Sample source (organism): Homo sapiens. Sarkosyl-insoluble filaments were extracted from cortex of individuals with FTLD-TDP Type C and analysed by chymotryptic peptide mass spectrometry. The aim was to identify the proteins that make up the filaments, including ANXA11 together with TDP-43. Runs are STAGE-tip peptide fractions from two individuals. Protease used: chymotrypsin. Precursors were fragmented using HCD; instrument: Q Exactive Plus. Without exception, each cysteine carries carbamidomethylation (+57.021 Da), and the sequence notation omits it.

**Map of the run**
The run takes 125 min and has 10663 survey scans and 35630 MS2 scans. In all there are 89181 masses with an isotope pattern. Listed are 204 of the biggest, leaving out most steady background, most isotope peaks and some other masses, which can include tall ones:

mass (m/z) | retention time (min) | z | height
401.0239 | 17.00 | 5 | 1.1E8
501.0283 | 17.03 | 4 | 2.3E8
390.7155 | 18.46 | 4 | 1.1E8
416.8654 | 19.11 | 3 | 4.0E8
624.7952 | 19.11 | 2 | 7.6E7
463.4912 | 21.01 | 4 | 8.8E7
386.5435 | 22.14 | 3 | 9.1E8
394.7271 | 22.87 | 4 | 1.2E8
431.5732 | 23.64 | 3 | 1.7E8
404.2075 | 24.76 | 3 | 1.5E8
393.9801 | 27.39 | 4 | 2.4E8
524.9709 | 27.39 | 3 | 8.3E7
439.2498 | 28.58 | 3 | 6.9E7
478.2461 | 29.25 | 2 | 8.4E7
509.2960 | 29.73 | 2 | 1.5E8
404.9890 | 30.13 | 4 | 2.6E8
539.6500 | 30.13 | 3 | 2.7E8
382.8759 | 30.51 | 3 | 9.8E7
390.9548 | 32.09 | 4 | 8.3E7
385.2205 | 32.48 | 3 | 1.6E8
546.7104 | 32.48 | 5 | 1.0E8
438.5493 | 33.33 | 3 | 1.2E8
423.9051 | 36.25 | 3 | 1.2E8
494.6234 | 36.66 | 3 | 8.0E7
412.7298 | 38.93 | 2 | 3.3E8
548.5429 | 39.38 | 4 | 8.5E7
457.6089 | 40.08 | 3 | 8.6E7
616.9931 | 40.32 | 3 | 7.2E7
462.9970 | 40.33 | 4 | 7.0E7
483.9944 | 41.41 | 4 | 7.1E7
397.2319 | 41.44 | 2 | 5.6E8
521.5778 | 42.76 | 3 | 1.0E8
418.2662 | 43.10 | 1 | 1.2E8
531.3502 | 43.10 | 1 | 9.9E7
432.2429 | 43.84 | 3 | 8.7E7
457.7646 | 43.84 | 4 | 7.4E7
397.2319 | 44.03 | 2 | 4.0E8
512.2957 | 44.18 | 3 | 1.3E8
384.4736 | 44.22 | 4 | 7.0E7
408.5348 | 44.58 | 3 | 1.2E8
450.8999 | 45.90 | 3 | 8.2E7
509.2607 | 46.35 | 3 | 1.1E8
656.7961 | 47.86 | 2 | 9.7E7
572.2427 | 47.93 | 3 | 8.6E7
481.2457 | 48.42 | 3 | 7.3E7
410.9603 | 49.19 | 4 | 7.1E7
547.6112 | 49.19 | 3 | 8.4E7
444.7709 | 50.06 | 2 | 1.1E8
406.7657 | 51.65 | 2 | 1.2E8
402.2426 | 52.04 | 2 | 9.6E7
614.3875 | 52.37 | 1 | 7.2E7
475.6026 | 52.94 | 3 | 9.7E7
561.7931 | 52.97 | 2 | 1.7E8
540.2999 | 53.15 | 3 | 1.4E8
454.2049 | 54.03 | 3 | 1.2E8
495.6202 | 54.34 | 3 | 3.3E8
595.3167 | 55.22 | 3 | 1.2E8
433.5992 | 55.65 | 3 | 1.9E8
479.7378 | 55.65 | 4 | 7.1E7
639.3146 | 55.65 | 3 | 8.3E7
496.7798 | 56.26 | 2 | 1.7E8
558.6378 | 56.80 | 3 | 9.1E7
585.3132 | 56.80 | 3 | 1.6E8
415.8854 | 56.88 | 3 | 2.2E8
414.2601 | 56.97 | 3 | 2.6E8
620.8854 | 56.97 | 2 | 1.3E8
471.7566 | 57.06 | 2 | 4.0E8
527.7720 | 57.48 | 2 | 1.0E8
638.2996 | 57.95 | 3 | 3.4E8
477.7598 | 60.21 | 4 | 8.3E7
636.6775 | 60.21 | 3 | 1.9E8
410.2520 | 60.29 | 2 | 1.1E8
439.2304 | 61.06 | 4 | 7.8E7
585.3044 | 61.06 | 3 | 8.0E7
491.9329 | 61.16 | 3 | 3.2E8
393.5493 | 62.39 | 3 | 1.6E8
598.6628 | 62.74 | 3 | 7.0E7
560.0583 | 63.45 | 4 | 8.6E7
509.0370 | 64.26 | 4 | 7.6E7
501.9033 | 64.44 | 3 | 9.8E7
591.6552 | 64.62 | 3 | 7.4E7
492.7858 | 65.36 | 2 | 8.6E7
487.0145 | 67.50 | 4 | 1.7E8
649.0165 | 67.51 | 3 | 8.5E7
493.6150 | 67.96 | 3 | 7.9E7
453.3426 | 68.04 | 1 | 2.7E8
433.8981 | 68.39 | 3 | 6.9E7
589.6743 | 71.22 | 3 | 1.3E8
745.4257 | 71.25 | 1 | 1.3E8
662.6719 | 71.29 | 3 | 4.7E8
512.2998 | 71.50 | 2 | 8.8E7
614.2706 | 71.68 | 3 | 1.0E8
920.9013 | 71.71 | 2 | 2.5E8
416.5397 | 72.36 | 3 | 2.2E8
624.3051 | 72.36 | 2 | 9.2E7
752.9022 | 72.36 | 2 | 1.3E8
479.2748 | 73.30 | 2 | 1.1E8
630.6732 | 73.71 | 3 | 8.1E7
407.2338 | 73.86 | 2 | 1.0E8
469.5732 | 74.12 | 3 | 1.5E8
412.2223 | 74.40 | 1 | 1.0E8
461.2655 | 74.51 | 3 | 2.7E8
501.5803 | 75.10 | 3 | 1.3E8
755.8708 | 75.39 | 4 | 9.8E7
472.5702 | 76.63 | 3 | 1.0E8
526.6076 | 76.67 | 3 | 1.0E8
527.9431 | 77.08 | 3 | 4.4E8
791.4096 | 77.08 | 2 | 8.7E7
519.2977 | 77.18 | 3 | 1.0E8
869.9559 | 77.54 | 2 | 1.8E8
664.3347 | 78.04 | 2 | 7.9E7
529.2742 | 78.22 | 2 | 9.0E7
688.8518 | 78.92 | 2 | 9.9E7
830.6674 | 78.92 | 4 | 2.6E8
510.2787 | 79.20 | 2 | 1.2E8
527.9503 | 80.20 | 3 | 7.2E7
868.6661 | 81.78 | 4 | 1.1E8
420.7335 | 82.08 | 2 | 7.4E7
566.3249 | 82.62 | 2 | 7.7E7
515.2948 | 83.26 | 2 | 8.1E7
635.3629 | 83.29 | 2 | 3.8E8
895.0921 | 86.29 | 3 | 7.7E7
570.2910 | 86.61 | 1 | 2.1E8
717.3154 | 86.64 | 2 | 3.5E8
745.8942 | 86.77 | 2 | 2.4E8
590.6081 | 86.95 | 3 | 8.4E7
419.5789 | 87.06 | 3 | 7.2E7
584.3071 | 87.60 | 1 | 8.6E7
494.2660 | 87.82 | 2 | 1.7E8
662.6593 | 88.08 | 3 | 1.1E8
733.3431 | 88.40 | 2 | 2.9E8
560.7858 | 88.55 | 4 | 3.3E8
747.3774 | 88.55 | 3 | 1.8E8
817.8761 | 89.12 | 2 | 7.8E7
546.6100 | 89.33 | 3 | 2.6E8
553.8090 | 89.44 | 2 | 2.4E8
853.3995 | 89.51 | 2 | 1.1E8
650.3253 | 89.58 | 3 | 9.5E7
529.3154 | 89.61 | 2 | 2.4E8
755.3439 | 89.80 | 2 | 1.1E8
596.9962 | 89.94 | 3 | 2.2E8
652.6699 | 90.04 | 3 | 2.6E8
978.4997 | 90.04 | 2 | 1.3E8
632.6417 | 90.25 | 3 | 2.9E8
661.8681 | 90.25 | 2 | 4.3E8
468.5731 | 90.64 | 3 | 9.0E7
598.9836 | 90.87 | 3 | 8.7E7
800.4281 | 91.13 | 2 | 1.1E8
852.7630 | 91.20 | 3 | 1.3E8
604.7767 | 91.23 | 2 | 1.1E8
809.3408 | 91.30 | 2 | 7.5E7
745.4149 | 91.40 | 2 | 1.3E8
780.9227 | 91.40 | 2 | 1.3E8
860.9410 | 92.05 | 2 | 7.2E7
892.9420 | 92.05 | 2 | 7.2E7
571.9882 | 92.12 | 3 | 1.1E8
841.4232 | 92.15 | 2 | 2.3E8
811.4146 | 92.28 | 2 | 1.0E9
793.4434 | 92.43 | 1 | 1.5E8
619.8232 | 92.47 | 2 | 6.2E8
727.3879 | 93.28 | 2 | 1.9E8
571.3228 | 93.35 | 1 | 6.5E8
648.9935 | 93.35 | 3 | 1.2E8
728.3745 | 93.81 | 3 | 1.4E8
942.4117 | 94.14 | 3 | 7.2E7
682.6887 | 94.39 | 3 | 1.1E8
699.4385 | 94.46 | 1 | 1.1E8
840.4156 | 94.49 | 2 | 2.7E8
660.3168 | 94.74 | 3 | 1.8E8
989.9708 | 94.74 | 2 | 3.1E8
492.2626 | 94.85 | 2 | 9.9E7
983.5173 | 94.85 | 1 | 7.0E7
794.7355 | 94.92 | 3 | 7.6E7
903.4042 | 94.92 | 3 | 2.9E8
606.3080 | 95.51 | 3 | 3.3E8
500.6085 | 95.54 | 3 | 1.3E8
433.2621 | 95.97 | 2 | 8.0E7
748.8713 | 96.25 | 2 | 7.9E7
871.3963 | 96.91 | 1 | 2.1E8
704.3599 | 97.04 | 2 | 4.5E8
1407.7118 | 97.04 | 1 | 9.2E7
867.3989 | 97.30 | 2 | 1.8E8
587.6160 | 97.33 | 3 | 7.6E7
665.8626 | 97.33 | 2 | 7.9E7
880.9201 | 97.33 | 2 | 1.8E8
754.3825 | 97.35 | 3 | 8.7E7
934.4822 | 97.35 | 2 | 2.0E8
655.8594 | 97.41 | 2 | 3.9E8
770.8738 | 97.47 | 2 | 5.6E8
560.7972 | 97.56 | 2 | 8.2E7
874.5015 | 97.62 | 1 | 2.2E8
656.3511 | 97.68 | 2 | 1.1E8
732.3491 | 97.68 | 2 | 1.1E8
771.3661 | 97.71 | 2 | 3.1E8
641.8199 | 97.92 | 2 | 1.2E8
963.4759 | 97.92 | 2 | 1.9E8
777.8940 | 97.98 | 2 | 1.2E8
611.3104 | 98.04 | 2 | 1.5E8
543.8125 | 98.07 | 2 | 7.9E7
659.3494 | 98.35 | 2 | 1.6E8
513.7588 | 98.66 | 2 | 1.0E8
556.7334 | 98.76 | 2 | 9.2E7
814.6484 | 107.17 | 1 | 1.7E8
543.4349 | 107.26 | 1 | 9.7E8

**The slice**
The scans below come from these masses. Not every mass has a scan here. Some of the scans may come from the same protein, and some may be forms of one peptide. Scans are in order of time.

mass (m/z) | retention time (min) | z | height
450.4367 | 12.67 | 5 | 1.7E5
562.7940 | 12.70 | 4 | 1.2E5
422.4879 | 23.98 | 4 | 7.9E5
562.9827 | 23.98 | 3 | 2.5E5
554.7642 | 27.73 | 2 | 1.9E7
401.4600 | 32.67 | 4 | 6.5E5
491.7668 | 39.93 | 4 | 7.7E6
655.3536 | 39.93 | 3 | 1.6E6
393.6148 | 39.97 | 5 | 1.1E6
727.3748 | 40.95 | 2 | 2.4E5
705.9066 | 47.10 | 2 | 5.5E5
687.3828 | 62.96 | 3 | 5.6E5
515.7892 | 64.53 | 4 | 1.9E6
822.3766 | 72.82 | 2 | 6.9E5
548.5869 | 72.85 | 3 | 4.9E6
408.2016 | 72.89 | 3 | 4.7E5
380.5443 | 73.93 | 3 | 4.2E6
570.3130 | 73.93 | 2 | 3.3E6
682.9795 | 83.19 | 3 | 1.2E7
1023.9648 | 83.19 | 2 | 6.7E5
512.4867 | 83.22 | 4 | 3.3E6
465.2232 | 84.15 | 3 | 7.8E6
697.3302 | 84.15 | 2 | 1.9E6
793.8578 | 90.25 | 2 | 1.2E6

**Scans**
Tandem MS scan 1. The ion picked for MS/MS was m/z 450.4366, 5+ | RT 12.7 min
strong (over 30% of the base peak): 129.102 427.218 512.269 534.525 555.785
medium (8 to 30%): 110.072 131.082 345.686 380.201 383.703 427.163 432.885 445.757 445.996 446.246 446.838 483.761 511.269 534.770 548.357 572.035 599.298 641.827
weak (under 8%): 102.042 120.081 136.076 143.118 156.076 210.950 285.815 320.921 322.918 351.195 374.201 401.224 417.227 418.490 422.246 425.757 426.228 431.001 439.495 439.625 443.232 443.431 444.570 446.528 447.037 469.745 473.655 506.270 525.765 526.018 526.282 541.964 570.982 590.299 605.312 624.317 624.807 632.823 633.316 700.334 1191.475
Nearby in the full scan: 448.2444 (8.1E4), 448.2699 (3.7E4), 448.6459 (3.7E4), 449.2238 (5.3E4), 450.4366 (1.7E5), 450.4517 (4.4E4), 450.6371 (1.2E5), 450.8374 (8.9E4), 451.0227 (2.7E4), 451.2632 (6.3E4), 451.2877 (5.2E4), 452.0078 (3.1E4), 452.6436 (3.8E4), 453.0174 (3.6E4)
Fragment annotation: 383.70 y6^2 | 427.22 y7^2 +S | 483.76 y8^2 +I | 512.27 y9^2 +G | 555.79 y10^2 +S | 599.30 y11^2 +S | 700.33 y13^2 +N(deam)S | 526.28 b9^2 | 351.20 b9^3 | 380.20 b10^3 +S | 641.83 b12^2 +SG | 605.31 y4-NH3 | 590.30 y11-H2O^2 | 632.82 b12-H2O^2 | 633.32 b12-NH3^2 | 446.84 p-H2O^5 | 447.04 p-NH3^5 | 110.07 immonium H | 136.08 immonium Y
Proposed peptides:
1. LHRGEKKN(deam)SSSGISGSQRRY: 85%

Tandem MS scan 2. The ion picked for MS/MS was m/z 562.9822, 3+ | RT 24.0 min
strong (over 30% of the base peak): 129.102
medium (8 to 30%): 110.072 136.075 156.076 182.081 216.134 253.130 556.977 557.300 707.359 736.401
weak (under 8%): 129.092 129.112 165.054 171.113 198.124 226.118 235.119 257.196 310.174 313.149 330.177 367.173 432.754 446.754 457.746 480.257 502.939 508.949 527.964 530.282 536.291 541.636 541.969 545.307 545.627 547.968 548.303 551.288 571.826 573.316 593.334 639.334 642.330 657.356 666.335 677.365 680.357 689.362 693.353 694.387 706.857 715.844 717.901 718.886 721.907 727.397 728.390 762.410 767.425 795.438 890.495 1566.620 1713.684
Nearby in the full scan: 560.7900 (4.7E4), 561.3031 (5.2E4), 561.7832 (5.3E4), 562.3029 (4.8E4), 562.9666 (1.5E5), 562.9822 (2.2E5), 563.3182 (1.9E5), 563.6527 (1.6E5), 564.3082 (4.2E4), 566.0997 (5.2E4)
Fragment annotation: 156.08 y1 +H | 253.13 y2 +P | 367.17 y3 +N | 480.26 y4 +L | 593.33 y5 +I | 694.39 y6 +T | 795.44 y7 +T | 571.83 y10^2 +PIH | 736.40 y13^2 +NSK | 216.13 b2 +SK | 330.18 b3 +N | 545.31 b5 +SK | 446.75 b8^2 +PIH | 717.90 b13^2 | 235.12 y2-H2O | 677.37 y6-NH3 | 457.75 y8-H2O^2 | 727.40 y13-H2O^2 | 198.12 b2-H2O | 313.15 b3-NH3 | 556.98 p-H2O^3 | 557.30 p-NH3^3 | 110.07 immonium H
Proposed peptides:
1. SKNSKPIHTTILNPH: 99%

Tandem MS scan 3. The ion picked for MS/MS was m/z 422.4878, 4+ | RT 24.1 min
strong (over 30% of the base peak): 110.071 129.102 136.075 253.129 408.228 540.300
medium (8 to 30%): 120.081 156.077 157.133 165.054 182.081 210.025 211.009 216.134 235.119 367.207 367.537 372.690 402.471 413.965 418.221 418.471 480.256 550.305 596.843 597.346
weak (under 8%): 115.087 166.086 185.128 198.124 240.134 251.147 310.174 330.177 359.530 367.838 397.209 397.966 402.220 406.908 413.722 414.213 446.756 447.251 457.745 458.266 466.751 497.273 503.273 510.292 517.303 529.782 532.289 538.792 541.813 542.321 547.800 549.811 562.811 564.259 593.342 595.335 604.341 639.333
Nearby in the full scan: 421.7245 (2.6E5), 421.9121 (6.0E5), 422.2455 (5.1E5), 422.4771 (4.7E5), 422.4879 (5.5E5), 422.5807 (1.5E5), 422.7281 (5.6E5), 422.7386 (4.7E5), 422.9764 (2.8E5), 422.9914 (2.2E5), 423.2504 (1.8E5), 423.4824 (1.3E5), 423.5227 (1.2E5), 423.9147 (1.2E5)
Same neutral mass as scan 2, in a different charge state and at about the same time. The peaks in common include scan 2's b2, b3, b8^2, y1, y2, y4 and y5.
Fragment annotation: 156.08 y1 +H | 253.13 y2 +P | 480.26 y4 +LN | 593.34 y5 +I | 466.75 y8^2 +HTT | 216.13 b2 +SK | 330.18 b3 +N | 446.76 b8^2 | 497.27 b9^2 +T | 547.80 b10^2 +T | 604.34 b11^2 +I | 235.12 y2-H2O | 457.75 y8-H2O^2 | 562.81 y10-H2O^2 | 198.12 b2-H2O | 538.79 b10-H2O^2 | 595.34 b11-H2O^2 | 110.07 immonium H
Proposed peptides:
1. SKNSKPIHTTILNPH: 99%

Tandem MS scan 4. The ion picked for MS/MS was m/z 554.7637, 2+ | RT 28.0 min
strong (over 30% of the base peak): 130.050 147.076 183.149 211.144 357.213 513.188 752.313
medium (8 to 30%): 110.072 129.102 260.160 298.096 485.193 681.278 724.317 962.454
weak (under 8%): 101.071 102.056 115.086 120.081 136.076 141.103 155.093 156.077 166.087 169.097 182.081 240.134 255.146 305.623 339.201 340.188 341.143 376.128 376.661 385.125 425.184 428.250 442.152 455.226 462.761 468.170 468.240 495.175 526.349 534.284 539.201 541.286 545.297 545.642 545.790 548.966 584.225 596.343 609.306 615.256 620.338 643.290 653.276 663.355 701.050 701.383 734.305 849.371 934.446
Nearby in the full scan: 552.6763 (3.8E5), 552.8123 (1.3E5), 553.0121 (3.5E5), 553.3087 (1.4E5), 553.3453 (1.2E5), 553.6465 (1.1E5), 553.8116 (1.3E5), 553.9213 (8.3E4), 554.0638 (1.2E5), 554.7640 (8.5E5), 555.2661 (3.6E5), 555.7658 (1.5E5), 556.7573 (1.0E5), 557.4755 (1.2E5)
Fragment annotation: 147.08 y1 +Q | 260.16 y2 +L | 357.21 y3 +P | 428.25 y4 +A | 596.34 y6 +PA | 298.10 b2 +HC | 385.13 b3 +S | 442.15 b4 +G | 513.19 b5 +A | 305.62 b6^2 +P | 681.28 b7 +A | 341.14 b7^2 | 752.31 b8 +A | 376.66 b8^2 | 849.37 b9 +P | 425.18 b9^2 | 962.45 b10 +L | 130.05 y1-NH3 | 339.20 y3-H2O | 340.19 y3-NH3 | 495.18 b5-H2O | 734.31 b8-H2O | 485.19 a5 | 724.32 a8 | 141.10 internal AP-CO | 169.10 internal AP | 183.15 internal PL-CO | 211.14 internal PL | 240.13 internal APA | 376.13 internal CSGA | 101.07 immonium Q | 110.07 immonium H
Proposed peptides:
1. HCSGAPAAPLQ: 99%

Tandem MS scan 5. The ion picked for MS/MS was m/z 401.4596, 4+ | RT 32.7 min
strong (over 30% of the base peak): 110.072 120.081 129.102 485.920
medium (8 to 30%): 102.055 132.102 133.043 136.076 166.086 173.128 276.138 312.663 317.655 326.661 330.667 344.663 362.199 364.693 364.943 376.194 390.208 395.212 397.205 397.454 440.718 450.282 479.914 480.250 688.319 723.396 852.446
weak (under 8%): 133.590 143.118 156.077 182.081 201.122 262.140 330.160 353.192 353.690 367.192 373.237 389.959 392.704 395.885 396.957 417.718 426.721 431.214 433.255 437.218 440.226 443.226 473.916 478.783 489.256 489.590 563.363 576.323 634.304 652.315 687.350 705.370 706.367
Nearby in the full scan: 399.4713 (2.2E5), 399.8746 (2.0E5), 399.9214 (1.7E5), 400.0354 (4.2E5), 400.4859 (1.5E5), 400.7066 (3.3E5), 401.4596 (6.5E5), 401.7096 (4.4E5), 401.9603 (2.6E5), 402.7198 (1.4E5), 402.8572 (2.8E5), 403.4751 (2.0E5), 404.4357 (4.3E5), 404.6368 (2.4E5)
Fragment annotation: 166.09 y1 +F | 450.28 y3 +RK | 563.36 y4 +L | 723.40 y5 +C | 362.20 y5^2 | 852.45 y6 +E | 426.72 y6^2 | 489.26 y11^3 | 276.14 b4^2 | 652.32 b5 +T | 326.66 b5^2 | 376.19 b6^2 +V | 440.72 b7^2 +E | 437.22 b10^3 +CLR | 479.91 b11^3 +K | 433.26 y3-NH3 | 706.37 y5-NH3 | 353.69 y5-NH3^2 | 417.72 y6-H2O^2 | 634.30 b5-H2O | 317.66 b5-H2O^2 | 367.19 b6-H2O^2 | 396.96 p-H2O^4 | 397.21 p-NH3^4 | 173.13 internal TV-CO | 201.12 internal TV | 102.06 immonium E | 110.07 immonium H | 120.08 immonium F | 133.04 immonium C(cam) | 397.45 p-NH3^4 13C | 480.25 b11^3 13C | 489.59 y11^3 13C
Proposed peptides:
1. HRQETVECLRKF: 99%

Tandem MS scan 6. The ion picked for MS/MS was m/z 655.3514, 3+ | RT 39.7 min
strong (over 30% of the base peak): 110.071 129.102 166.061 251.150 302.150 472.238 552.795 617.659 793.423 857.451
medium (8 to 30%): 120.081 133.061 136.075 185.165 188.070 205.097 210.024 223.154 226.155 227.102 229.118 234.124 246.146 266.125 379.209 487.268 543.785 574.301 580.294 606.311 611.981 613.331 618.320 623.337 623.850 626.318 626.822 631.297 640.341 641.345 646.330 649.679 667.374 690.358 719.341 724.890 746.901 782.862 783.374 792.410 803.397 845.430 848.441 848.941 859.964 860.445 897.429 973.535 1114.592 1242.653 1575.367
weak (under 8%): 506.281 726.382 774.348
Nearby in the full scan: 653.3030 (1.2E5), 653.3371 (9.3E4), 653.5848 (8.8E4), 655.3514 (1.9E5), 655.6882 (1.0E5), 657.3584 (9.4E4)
Fragment annotation: 246.15 y2 +NL | 472.24 y4 +PE | 667.37 y11^2 | 724.89 y12^2 +D | 793.42 y13^2 +H | 857.45 y14^2 +Q | 617.66 y15^3 +H | 251.15 b2 +IH | 379.21 b3 +Q | 631.30 b5 +HD | 626.32 b10^2 | 746.90 b12^2 +LK | 859.96 b14^2 +PE | 229.12 y2-NH3 | 552.80 y9-NH3^2 | 848.44 y14-H2O^2 | 848.94 y14-NH3^2 | 726.38 b6-H2O | 223.15 a2 | 649.68 p-NH3^3 | 226.16 internal KP | 227.10 internal PE | 266.13 internal HQ | 110.07 immonium H | 626.82 b10^2 13C
Proposed peptides:
1. IHQHDIVHRDLKPENL: 90%

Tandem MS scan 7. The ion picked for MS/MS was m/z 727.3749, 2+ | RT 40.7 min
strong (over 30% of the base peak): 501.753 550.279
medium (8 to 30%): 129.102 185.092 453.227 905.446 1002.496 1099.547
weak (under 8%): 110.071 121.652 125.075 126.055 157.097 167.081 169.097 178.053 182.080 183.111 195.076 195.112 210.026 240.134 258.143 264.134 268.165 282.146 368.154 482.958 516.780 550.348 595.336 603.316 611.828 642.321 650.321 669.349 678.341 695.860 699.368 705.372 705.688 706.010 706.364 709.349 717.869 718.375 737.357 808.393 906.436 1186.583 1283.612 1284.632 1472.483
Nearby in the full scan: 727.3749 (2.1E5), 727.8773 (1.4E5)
Fragment annotation: 182.08 y1 +Y | 650.32 y5 | 737.36 y6 +S | 808.39 y7 +A | 905.45 y8 +P | 453.23 y8^2 | 1002.50 y9 +P | 501.75 y9^2 | 1099.55 y10 +P | 550.28 y10^2 | 1186.58 y11 +S | 642.32 y12^2 +P | 268.17 b3 +AVP | 718.38 p-H2O^2 | 157.10 internal PS-CO | 167.08 internal PS-H2O | 169.10 internal PA | 185.09 internal PS | 195.11 internal PP | 264.13 internal PSP-H2O | 282.15 internal PSP
Proposed peptides:
1. AVPSPPPASPRSQY: 99%

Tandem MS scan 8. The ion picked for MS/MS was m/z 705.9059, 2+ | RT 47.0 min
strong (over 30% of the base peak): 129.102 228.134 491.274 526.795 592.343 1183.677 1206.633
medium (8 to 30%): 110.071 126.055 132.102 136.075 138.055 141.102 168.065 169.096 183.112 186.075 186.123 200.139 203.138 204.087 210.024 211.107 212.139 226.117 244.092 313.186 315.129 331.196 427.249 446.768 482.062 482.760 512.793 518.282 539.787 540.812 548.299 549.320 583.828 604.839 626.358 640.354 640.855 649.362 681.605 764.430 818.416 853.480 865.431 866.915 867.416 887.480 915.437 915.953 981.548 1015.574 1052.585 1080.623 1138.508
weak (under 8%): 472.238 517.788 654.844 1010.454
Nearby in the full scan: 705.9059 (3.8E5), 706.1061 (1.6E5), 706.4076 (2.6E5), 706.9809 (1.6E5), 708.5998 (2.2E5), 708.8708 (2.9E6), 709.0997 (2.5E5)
Fragment annotation: 132.10 y1 +L | 203.14 y2 +A | 331.20 y3 +Q | 1015.57 y9 | 1183.68 y11 +PA | 592.34 y11^2 | 649.36 y12^2 +N | 228.13 b2 +IN | 1080.62 b10 | 540.81 b10^2 | 604.84 b11^2 +Q | 640.35 b12^2 +A | 313.19 y3-H2O | 583.83 y11-NH3^2 | 640.86 y12-NH3^2 | 211.11 b2-NH3 | 200.14 a2 | 315.13 internal ADQ
Proposed peptides:
1. INPAKRITADQAL: 99%

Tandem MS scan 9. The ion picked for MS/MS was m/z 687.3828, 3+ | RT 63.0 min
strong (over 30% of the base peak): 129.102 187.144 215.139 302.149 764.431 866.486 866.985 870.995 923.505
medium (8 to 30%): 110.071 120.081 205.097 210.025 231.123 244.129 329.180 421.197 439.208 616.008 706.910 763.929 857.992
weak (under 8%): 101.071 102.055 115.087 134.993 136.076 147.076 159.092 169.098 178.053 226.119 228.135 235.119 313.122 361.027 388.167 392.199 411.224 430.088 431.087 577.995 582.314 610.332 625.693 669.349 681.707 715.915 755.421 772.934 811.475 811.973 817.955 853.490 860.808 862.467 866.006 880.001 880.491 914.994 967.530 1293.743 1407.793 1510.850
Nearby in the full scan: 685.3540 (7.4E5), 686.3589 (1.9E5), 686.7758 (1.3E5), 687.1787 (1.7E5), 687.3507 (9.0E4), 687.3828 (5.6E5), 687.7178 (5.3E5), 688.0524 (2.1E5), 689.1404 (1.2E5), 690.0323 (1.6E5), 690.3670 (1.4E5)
Fragment annotation: 205.10 y1 +W | 302.15 y2 +P | 439.21 y3 +H | 817.96 y14^2 | 866.49 y15^2 +P | 578.00 y15^3 | 923.51 y16^2 +N | 616.01 y16^3 | 215.14 b2 +TI | 329.18 b3 +N | 811.48 b15^2 | 880.00 b16^2 +H | 421.20 y3-H2O | 914.99 y16-NH3^2 | 871.00 b16-H2O^2 | 187.14 a2 | 681.71 p-NH3^3 | 169.10 internal PA | 228.14 internal IN | 235.12 internal HP | 101.07 immonium Q | 110.07 immonium H | 159.09 immonium W | 811.97 b15^2 13C | 866.99 y15^2 13C
Proposed peptides:
1. TINPAKRITADQALKHPW: 90%

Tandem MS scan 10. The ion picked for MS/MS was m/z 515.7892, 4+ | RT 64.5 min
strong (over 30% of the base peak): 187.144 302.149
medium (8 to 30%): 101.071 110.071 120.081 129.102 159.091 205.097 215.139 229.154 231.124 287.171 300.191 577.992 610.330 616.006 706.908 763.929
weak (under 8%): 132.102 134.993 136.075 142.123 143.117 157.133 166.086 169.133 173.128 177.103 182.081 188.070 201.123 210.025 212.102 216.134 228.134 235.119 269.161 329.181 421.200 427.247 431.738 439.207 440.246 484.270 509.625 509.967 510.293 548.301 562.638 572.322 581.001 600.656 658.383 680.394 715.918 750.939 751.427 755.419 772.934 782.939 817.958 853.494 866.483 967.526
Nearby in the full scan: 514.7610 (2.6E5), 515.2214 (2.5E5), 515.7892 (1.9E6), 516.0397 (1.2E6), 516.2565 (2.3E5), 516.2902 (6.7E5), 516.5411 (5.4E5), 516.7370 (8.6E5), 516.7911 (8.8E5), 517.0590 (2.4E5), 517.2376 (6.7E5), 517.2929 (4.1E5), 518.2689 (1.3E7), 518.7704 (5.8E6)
The same neutral mass as scan 9, at another charge, but 2 min later. Recurring here: scan 9's b3, y1, y2, y3, y14^2, y15^2, y15^3 and y16^3.
Fragment annotation: 205.10 y1 +W | 302.15 y2 +P | 439.21 y3 +H | 680.39 y5 +LK | 751.43 y6 +A | 440.25 y7^2 +Q | 817.96 y14^2 | 866.48 y15^2 +P | 577.99 y15^3 | 616.01 y16^3 +N | 215.14 b2 +TI | 329.18 b3 +N | 421.20 y3-H2O | 187.14 a2 | 212.10 internal NP | 228.13 internal IN | 235.12 internal HP | 101.07 immonium Q | 110.07 immonium H | 159.09 immonium W
Proposed peptides:
1. TINPAKRITADQALKHPW: 99%

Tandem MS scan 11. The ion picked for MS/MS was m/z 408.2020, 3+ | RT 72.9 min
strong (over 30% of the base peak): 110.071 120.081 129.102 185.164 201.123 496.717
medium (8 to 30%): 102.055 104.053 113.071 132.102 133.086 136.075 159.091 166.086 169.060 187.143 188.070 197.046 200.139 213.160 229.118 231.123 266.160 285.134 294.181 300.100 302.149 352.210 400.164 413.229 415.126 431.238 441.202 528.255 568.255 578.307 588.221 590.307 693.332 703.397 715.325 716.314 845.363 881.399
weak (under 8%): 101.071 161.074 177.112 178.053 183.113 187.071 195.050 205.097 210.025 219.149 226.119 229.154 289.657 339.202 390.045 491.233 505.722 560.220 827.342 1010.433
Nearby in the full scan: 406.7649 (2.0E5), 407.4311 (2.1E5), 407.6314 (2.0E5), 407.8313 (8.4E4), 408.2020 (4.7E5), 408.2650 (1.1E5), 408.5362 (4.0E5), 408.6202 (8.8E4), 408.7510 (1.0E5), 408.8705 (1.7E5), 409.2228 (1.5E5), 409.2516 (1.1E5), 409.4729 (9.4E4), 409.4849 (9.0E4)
Fragment annotation: 166.09 y1 +F | 294.18 y2 +K | 431.24 y3 +H | 578.31 y4 +F | 289.66 y4^2 | 693.33 y5 +D | 881.40 y7 +GM | 441.20 y7^2 | 1010.43 y8 +E | 505.72 y8^2 | 213.16 b2 +LV | 413.23 y3-H2O | 496.72 y8-H2O^2 | 185.16 a2 | 169.06 internal EG-H2O | 187.07 internal EG | 201.12 internal VE-CO | 229.12 internal VE | 266.16 internal HK | 285.13 internal FH | 400.16 internal DFH | 528.26 internal DFHK | 102.06 immonium E | 104.05 immonium M | 110.07 immonium H | 120.08 immonium F
Proposed peptides:
1. LVEGMDFHKF: 99%

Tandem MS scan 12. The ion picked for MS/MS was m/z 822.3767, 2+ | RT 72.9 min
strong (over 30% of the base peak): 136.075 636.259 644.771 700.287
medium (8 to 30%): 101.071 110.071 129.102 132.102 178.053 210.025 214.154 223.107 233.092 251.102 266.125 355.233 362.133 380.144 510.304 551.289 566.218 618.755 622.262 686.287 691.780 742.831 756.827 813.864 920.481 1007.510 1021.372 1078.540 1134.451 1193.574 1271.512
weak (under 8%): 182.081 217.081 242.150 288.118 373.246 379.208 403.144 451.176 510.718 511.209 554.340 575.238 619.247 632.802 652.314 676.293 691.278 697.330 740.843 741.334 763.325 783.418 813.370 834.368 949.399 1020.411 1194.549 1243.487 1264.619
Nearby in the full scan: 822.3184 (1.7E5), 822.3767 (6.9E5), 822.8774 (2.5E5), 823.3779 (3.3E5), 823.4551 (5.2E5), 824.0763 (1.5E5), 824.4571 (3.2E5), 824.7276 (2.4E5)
Fragment annotation: 132.10 y1 +L | 373.25 y3 +QI | 510.30 y4 +H | 783.42 y6 +CI | 920.48 y7 +H | 1007.51 y8 +S | 1078.54 y9 +A | 1193.57 y10 +D | 1264.62 y11 +A | 632.80 y11^2 | 697.33 y12^2 +E | 740.84 y13^2 +S | 251.10 b2 +YS | 380.14 b3 +E | 451.18 b4 +A | 566.22 b5 +D | 1021.37 b9 | 1134.45 b10 +I | 1271.51 b11 +H | 636.26 b11^2 | 700.29 b12^2 +Q | 756.83 b13^2 +I | 355.23 y3-H2O | 233.09 b2-H2O | 362.13 b3-H2O | 691.28 b12-H2O^2 | 691.78 b12-NH3^2 | 223.11 a2 | 813.37 p-H2O^2 | 813.86 p-NH3^2 | 214.15 internal QI-CO | 217.08 internal SE | 242.15 internal QI | 266.13 internal HQ | 288.12 internal SEA | 379.21 internal IHQ | 403.14 internal SEAD | 101.07 immonium Q | 110.07 immonium H | 136.08 immonium Y
Proposed peptides:
1. YSEADASHCIHQIL: 99%

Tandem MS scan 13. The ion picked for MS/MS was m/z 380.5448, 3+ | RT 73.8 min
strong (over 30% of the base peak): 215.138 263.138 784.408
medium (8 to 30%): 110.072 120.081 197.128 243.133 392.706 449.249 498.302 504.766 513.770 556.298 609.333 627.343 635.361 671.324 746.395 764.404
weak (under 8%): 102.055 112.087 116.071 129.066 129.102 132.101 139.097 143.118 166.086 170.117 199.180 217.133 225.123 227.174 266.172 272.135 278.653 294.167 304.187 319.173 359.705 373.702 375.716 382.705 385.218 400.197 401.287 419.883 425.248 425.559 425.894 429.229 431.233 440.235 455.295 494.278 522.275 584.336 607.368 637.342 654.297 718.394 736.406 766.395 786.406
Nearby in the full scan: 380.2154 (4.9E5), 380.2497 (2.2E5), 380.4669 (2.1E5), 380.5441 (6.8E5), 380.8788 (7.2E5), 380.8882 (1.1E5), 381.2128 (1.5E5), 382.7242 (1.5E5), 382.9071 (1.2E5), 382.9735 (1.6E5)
Fragment annotation: 166.09 y1 +F | 263.14 y2 +P | 400.20 y3 +H | 556.30 y4 +R | 278.65 y4^2 | 671.32 y5 +D | 784.41 y6 +L | 392.71 y6^2 | 449.25 y7^2 +I | 513.77 y8^2 +E | 243.13 b2 +IE | 654.30 y5-NH3 | 766.40 y6-H2O | 504.77 y8-H2O^2 | 225.12 b2-H2O | 215.14 a2 | 199.18 internal IL-CO | 227.17 internal IL | 266.17 internal RH-CO | 272.14 internal DR | 294.17 internal RH | 385.22 internal LDR | 498.30 internal ILDR | 522.28 internal LDRH | 102.06 immonium E | 110.07 immonium H | 112.09 immonium R-NH3 | 120.08 immonium F
Proposed peptides:
1. IEILDRHPF: 99%

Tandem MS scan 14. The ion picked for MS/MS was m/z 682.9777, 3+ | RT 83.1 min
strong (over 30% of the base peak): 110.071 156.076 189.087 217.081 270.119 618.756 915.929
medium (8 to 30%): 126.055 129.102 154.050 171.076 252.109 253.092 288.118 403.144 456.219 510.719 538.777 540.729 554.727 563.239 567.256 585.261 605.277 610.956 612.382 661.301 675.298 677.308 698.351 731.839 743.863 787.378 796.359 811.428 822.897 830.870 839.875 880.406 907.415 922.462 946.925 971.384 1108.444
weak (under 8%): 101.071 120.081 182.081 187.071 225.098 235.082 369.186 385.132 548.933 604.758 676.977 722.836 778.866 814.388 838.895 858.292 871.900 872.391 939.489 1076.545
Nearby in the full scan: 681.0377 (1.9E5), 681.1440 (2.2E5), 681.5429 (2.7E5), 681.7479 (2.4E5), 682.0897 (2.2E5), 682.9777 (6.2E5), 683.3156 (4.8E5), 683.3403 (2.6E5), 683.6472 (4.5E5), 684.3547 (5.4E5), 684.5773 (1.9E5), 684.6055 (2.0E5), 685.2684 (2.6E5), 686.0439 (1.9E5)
Fragment annotation: 156.08 y1 +H | 270.12 y2 +N | 369.19 y3 +V | 456.22 y4 +S | 585.26 y5 +E | 698.35 y6 +L | 811.43 y7 +I | 939.49 y8 +Q | 1076.55 y9 +H | 538.78 y9^2 | 743.86 y12^2 +HCI | 787.38 y13^2 +S | 822.90 y14^2 +A | 880.41 y15^2 +D | 915.93 y16^2 +A | 610.96 y16^3 | 217.08 b2 +SE | 288.12 b3 +A | 403.14 b4 +D | 971.38 b9 | 1108.44 b10 +H | 554.73 b10^2 | 618.76 b11^2 +Q | 675.30 b12^2 +I | 731.84 b13^2 +L | 796.36 b14^2 +E | 839.88 b15^2 +S | 252.11 y2-H2O | 253.09 y2-NH3 | 567.26 y5-H2O | 922.46 y8-NH3 | 778.87 y13-NH3^2 | 814.39 y14-NH3^2 | 871.90 y15-NH3^2 | 907.42 y16-NH3^2 | 385.13 b4-H2O | 722.84 b13-H2O^2 | 830.87 b15-H2O^2 | 189.09 a2 | 676.98 p-H2O^3 | 677.31 p-NH3^3 | 187.07 internal AD | 225.10 internal SH | 101.07 immonium Q | 110.07 immonium H
Proposed peptides:
1. SEADASHCIHQILESVNH: 99%

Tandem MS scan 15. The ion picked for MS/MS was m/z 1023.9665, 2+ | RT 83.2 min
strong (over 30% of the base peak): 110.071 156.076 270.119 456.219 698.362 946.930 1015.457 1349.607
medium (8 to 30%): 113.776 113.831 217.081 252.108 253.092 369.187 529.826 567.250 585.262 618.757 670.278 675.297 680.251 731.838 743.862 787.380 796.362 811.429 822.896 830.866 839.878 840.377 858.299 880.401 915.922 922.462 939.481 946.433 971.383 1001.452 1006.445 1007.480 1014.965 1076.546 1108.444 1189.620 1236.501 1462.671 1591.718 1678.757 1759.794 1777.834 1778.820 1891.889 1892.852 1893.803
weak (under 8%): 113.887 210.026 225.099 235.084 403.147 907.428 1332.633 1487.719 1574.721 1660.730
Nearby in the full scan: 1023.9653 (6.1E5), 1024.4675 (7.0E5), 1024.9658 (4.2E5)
The same neutral mass as scan 14, at another charge and at about the same time. The peaks in common include that scan's y7, y8, y9, y12^2, y13^2, y14^2, y15^2 and y16^2.
Fragment annotation: 156.08 y1 +H | 270.12 y2 +N | 369.19 y3 +V | 456.22 y4 +S | 585.26 y5 +E | 811.43 y7 +IL | 939.48 y8 +Q | 1076.55 y9 +H | 1189.62 y10 +I | 743.86 y12^2 +HC | 787.38 y13^2 +S | 822.90 y14^2 +A | 1759.79 y15 +D | 880.40 y15^2 | 915.92 y16^2 +A | 217.08 b2 +SE | 403.15 b4 +AD | 858.30 b8 | 971.38 b9 +I | 1108.44 b10 +H | 1236.50 b11 +Q | 618.76 b11^2 | 675.30 b12^2 +I | 1462.67 b13 +L | 731.84 b13^2 | 1591.72 b14 +E | 796.36 b14^2 | 1678.76 b15 +S | 839.88 b15^2 | 946.43 b17^2 +VN | 252.11 y2-H2O | 253.09 y2-NH3 | 567.25 y5-H2O | 922.46 y8-NH3 | 1332.63 y11-NH3 | 1660.73 b15-H2O | 830.87 b15-H2O^2 | 1014.97 p-H2O^2 | 1015.46 p-NH3^2 | 225.10 internal SH | 110.07 immonium H | 840.38 b15^2 13C | 946.93 b17^2 13C
Proposed peptides:
1. SEADASHCIHQILESVNH: 99%

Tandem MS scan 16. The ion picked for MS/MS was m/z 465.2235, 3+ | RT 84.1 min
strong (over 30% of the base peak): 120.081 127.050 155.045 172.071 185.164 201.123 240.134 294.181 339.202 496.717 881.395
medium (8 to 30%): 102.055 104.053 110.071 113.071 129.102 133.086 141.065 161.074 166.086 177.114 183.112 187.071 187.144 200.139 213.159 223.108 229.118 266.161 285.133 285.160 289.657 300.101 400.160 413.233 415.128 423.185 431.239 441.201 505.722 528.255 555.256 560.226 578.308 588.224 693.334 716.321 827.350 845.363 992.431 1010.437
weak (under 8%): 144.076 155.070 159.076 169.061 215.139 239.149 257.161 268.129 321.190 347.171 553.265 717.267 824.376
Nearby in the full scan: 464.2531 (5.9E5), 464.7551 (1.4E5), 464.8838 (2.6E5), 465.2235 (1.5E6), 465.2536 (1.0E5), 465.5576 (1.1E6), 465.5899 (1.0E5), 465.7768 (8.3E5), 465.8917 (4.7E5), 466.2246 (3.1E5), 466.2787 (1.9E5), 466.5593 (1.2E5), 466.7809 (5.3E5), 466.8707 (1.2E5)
Relative to scan 11, this peptide measures about 171.06 Da heavier. Shared peaks include scan 11's y3, y4, y4^2, y5, y7, y7^2, y8 and y8^2.
Fragment annotation: 166.09 y1 +F | 294.18 y2 +K | 431.24 y3 +H | 578.31 y4 +F | 289.66 y4^2 | 693.33 y5 +D | 347.17 y5^2 | 824.38 y6 +M | 881.40 y7 +G | 441.20 y7^2 | 1010.44 y8 +E | 505.72 y8^2 | 555.26 y9^2 +V | 172.07 b2 +GN | 992.43 y8-H2O | 496.72 y8-H2O^2 | 155.05 b2-NH3 | 268.13 b3-NH3 | 553.27 b6-NH3 | 144.08 a2 | 257.16 a3 | 159.08 internal EG-CO | 169.06 internal EG-H2O | 185.16 internal LV-CO | 187.07 internal EG | 201.12 internal VE-CO | 213.16 internal LV | 229.12 internal VE | 266.16 internal HK | 285.13 internal FH | 400.16 internal DFH | 528.26 internal DFHK | 102.06 immonium E | 104.05 immonium M | 110.07 immonium H | 120.08 immonium F
Proposed peptides:
1. GNLVEGMDFHKF: 99%

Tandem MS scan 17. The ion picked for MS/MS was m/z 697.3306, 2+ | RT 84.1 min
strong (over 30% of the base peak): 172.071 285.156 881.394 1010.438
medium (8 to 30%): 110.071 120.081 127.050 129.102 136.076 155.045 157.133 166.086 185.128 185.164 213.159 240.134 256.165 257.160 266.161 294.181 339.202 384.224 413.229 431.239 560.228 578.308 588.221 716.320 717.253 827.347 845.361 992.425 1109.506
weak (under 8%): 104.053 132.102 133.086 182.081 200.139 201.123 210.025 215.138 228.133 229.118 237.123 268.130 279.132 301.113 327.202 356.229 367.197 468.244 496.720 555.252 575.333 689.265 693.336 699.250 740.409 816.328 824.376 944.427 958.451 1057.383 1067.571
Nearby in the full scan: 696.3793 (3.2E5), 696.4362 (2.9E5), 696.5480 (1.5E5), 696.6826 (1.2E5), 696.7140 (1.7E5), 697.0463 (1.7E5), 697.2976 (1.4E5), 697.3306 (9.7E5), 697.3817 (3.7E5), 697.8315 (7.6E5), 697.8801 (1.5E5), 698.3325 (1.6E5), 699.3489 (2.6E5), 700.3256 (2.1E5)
The same neutral mass as scan 16, at another charge and at about the same time. Recurring here: scan 16's y2, y3, y4, y5, y6, y7, y8 and y9^2.
Fragment annotation: 166.09 y1 +F | 294.18 y2 +K | 431.24 y3 +H | 578.31 y4 +F | 693.34 y5 +D | 824.38 y6 +M | 881.39 y7 +G | 1010.44 y8 +E | 1109.51 y9 +V | 555.25 y9^2 | 172.07 b2 +GN | 285.16 b3 +L | 384.22 b4 +V | 413.23 y3-H2O | 992.43 y8-H2O | 496.72 y8-H2O^2 | 155.05 b2-NH3 | 268.13 b3-NH3 | 367.20 b4-NH3 | 257.16 a3 | 356.23 a4 | 185.16 internal LV-CO | 200.14 internal NL-CO | 201.12 internal VE-CO | 213.16 internal LV | 228.13 internal NL | 229.12 internal VE | 266.16 internal HK | 327.20 internal NLV | 104.05 immonium M | 110.07 immonium H | 120.08 immonium F
Proposed peptides:
1. GNLVEGMDFHKF: 99%

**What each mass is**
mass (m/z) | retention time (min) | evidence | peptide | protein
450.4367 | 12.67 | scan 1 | LHRGEKKN(deam)SSSGISGSQRRY | HTRA2
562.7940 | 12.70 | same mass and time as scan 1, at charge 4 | LHRGEKKN(deam)SSSGISGSQRRY | HTRA2
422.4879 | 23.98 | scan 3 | SKNSKPIHTTILNPH | CAMK2G
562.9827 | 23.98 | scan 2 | SKNSKPIHTTILNPH | CAMK2G
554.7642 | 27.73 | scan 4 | HCSGAPAAPLQ | CAMK2G
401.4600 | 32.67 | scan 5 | HRQETVECLRKF | CAMK2G
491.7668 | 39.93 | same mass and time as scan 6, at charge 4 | IHQHDIVHRDLKPENL | CAMK2G
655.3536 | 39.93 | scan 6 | IHQHDIVHRDLKPENL | CAMK2G
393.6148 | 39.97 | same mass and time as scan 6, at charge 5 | IHQHDIVHRDLKPENL | CAMK2G
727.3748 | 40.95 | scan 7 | AVPSPPPASPRSQY | HTRA2
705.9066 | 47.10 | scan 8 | INPAKRITADQAL | CAMK2G
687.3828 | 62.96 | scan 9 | TINPAKRITADQALKHPW | CAMK2G
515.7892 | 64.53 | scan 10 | TINPAKRITADQALKHPW | CAMK2G
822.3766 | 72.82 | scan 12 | YSEADASHCIHQIL | CAMK2G
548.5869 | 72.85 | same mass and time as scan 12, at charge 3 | YSEADASHCIHQIL | CAMK2G
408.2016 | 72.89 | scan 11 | LVEGMDFHKF | CAMK2G
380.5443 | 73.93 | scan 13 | IEILDRHPF | HTRA2
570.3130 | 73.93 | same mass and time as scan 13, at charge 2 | IEILDRHPF | HTRA2
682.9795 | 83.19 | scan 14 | SEADASHCIHQILESVNH | CAMK2G
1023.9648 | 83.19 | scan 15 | SEADASHCIHQILESVNH | CAMK2G
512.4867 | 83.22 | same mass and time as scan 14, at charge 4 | SEADASHCIHQILESVNH | CAMK2G
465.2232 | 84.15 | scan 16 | GNLVEGMDFHKF | CAMK2G
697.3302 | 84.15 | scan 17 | GNLVEGMDFHKF | CAMK2G
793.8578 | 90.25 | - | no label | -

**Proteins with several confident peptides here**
- Scans 1, 7 and 13: 3 peptides of Serine protease HTRA2, mitochondrial (HTRA2, O43464). These scans cover residues 134-147, 164-172 and 342-361 of its 458 residues.
- Scans 2, 3, 4, 5, 6, 8, 9, 10, 11, 12, 14, 15, 16 and 17: 10 peptides of Calcium/calmodulin-dependent protein kinase type II subunit gamma (CAMK2G, Q13555). These scans cover residues 108-142, 254-271, 283-294, 466-477, 484-498 and 548-558 of its 558 residues.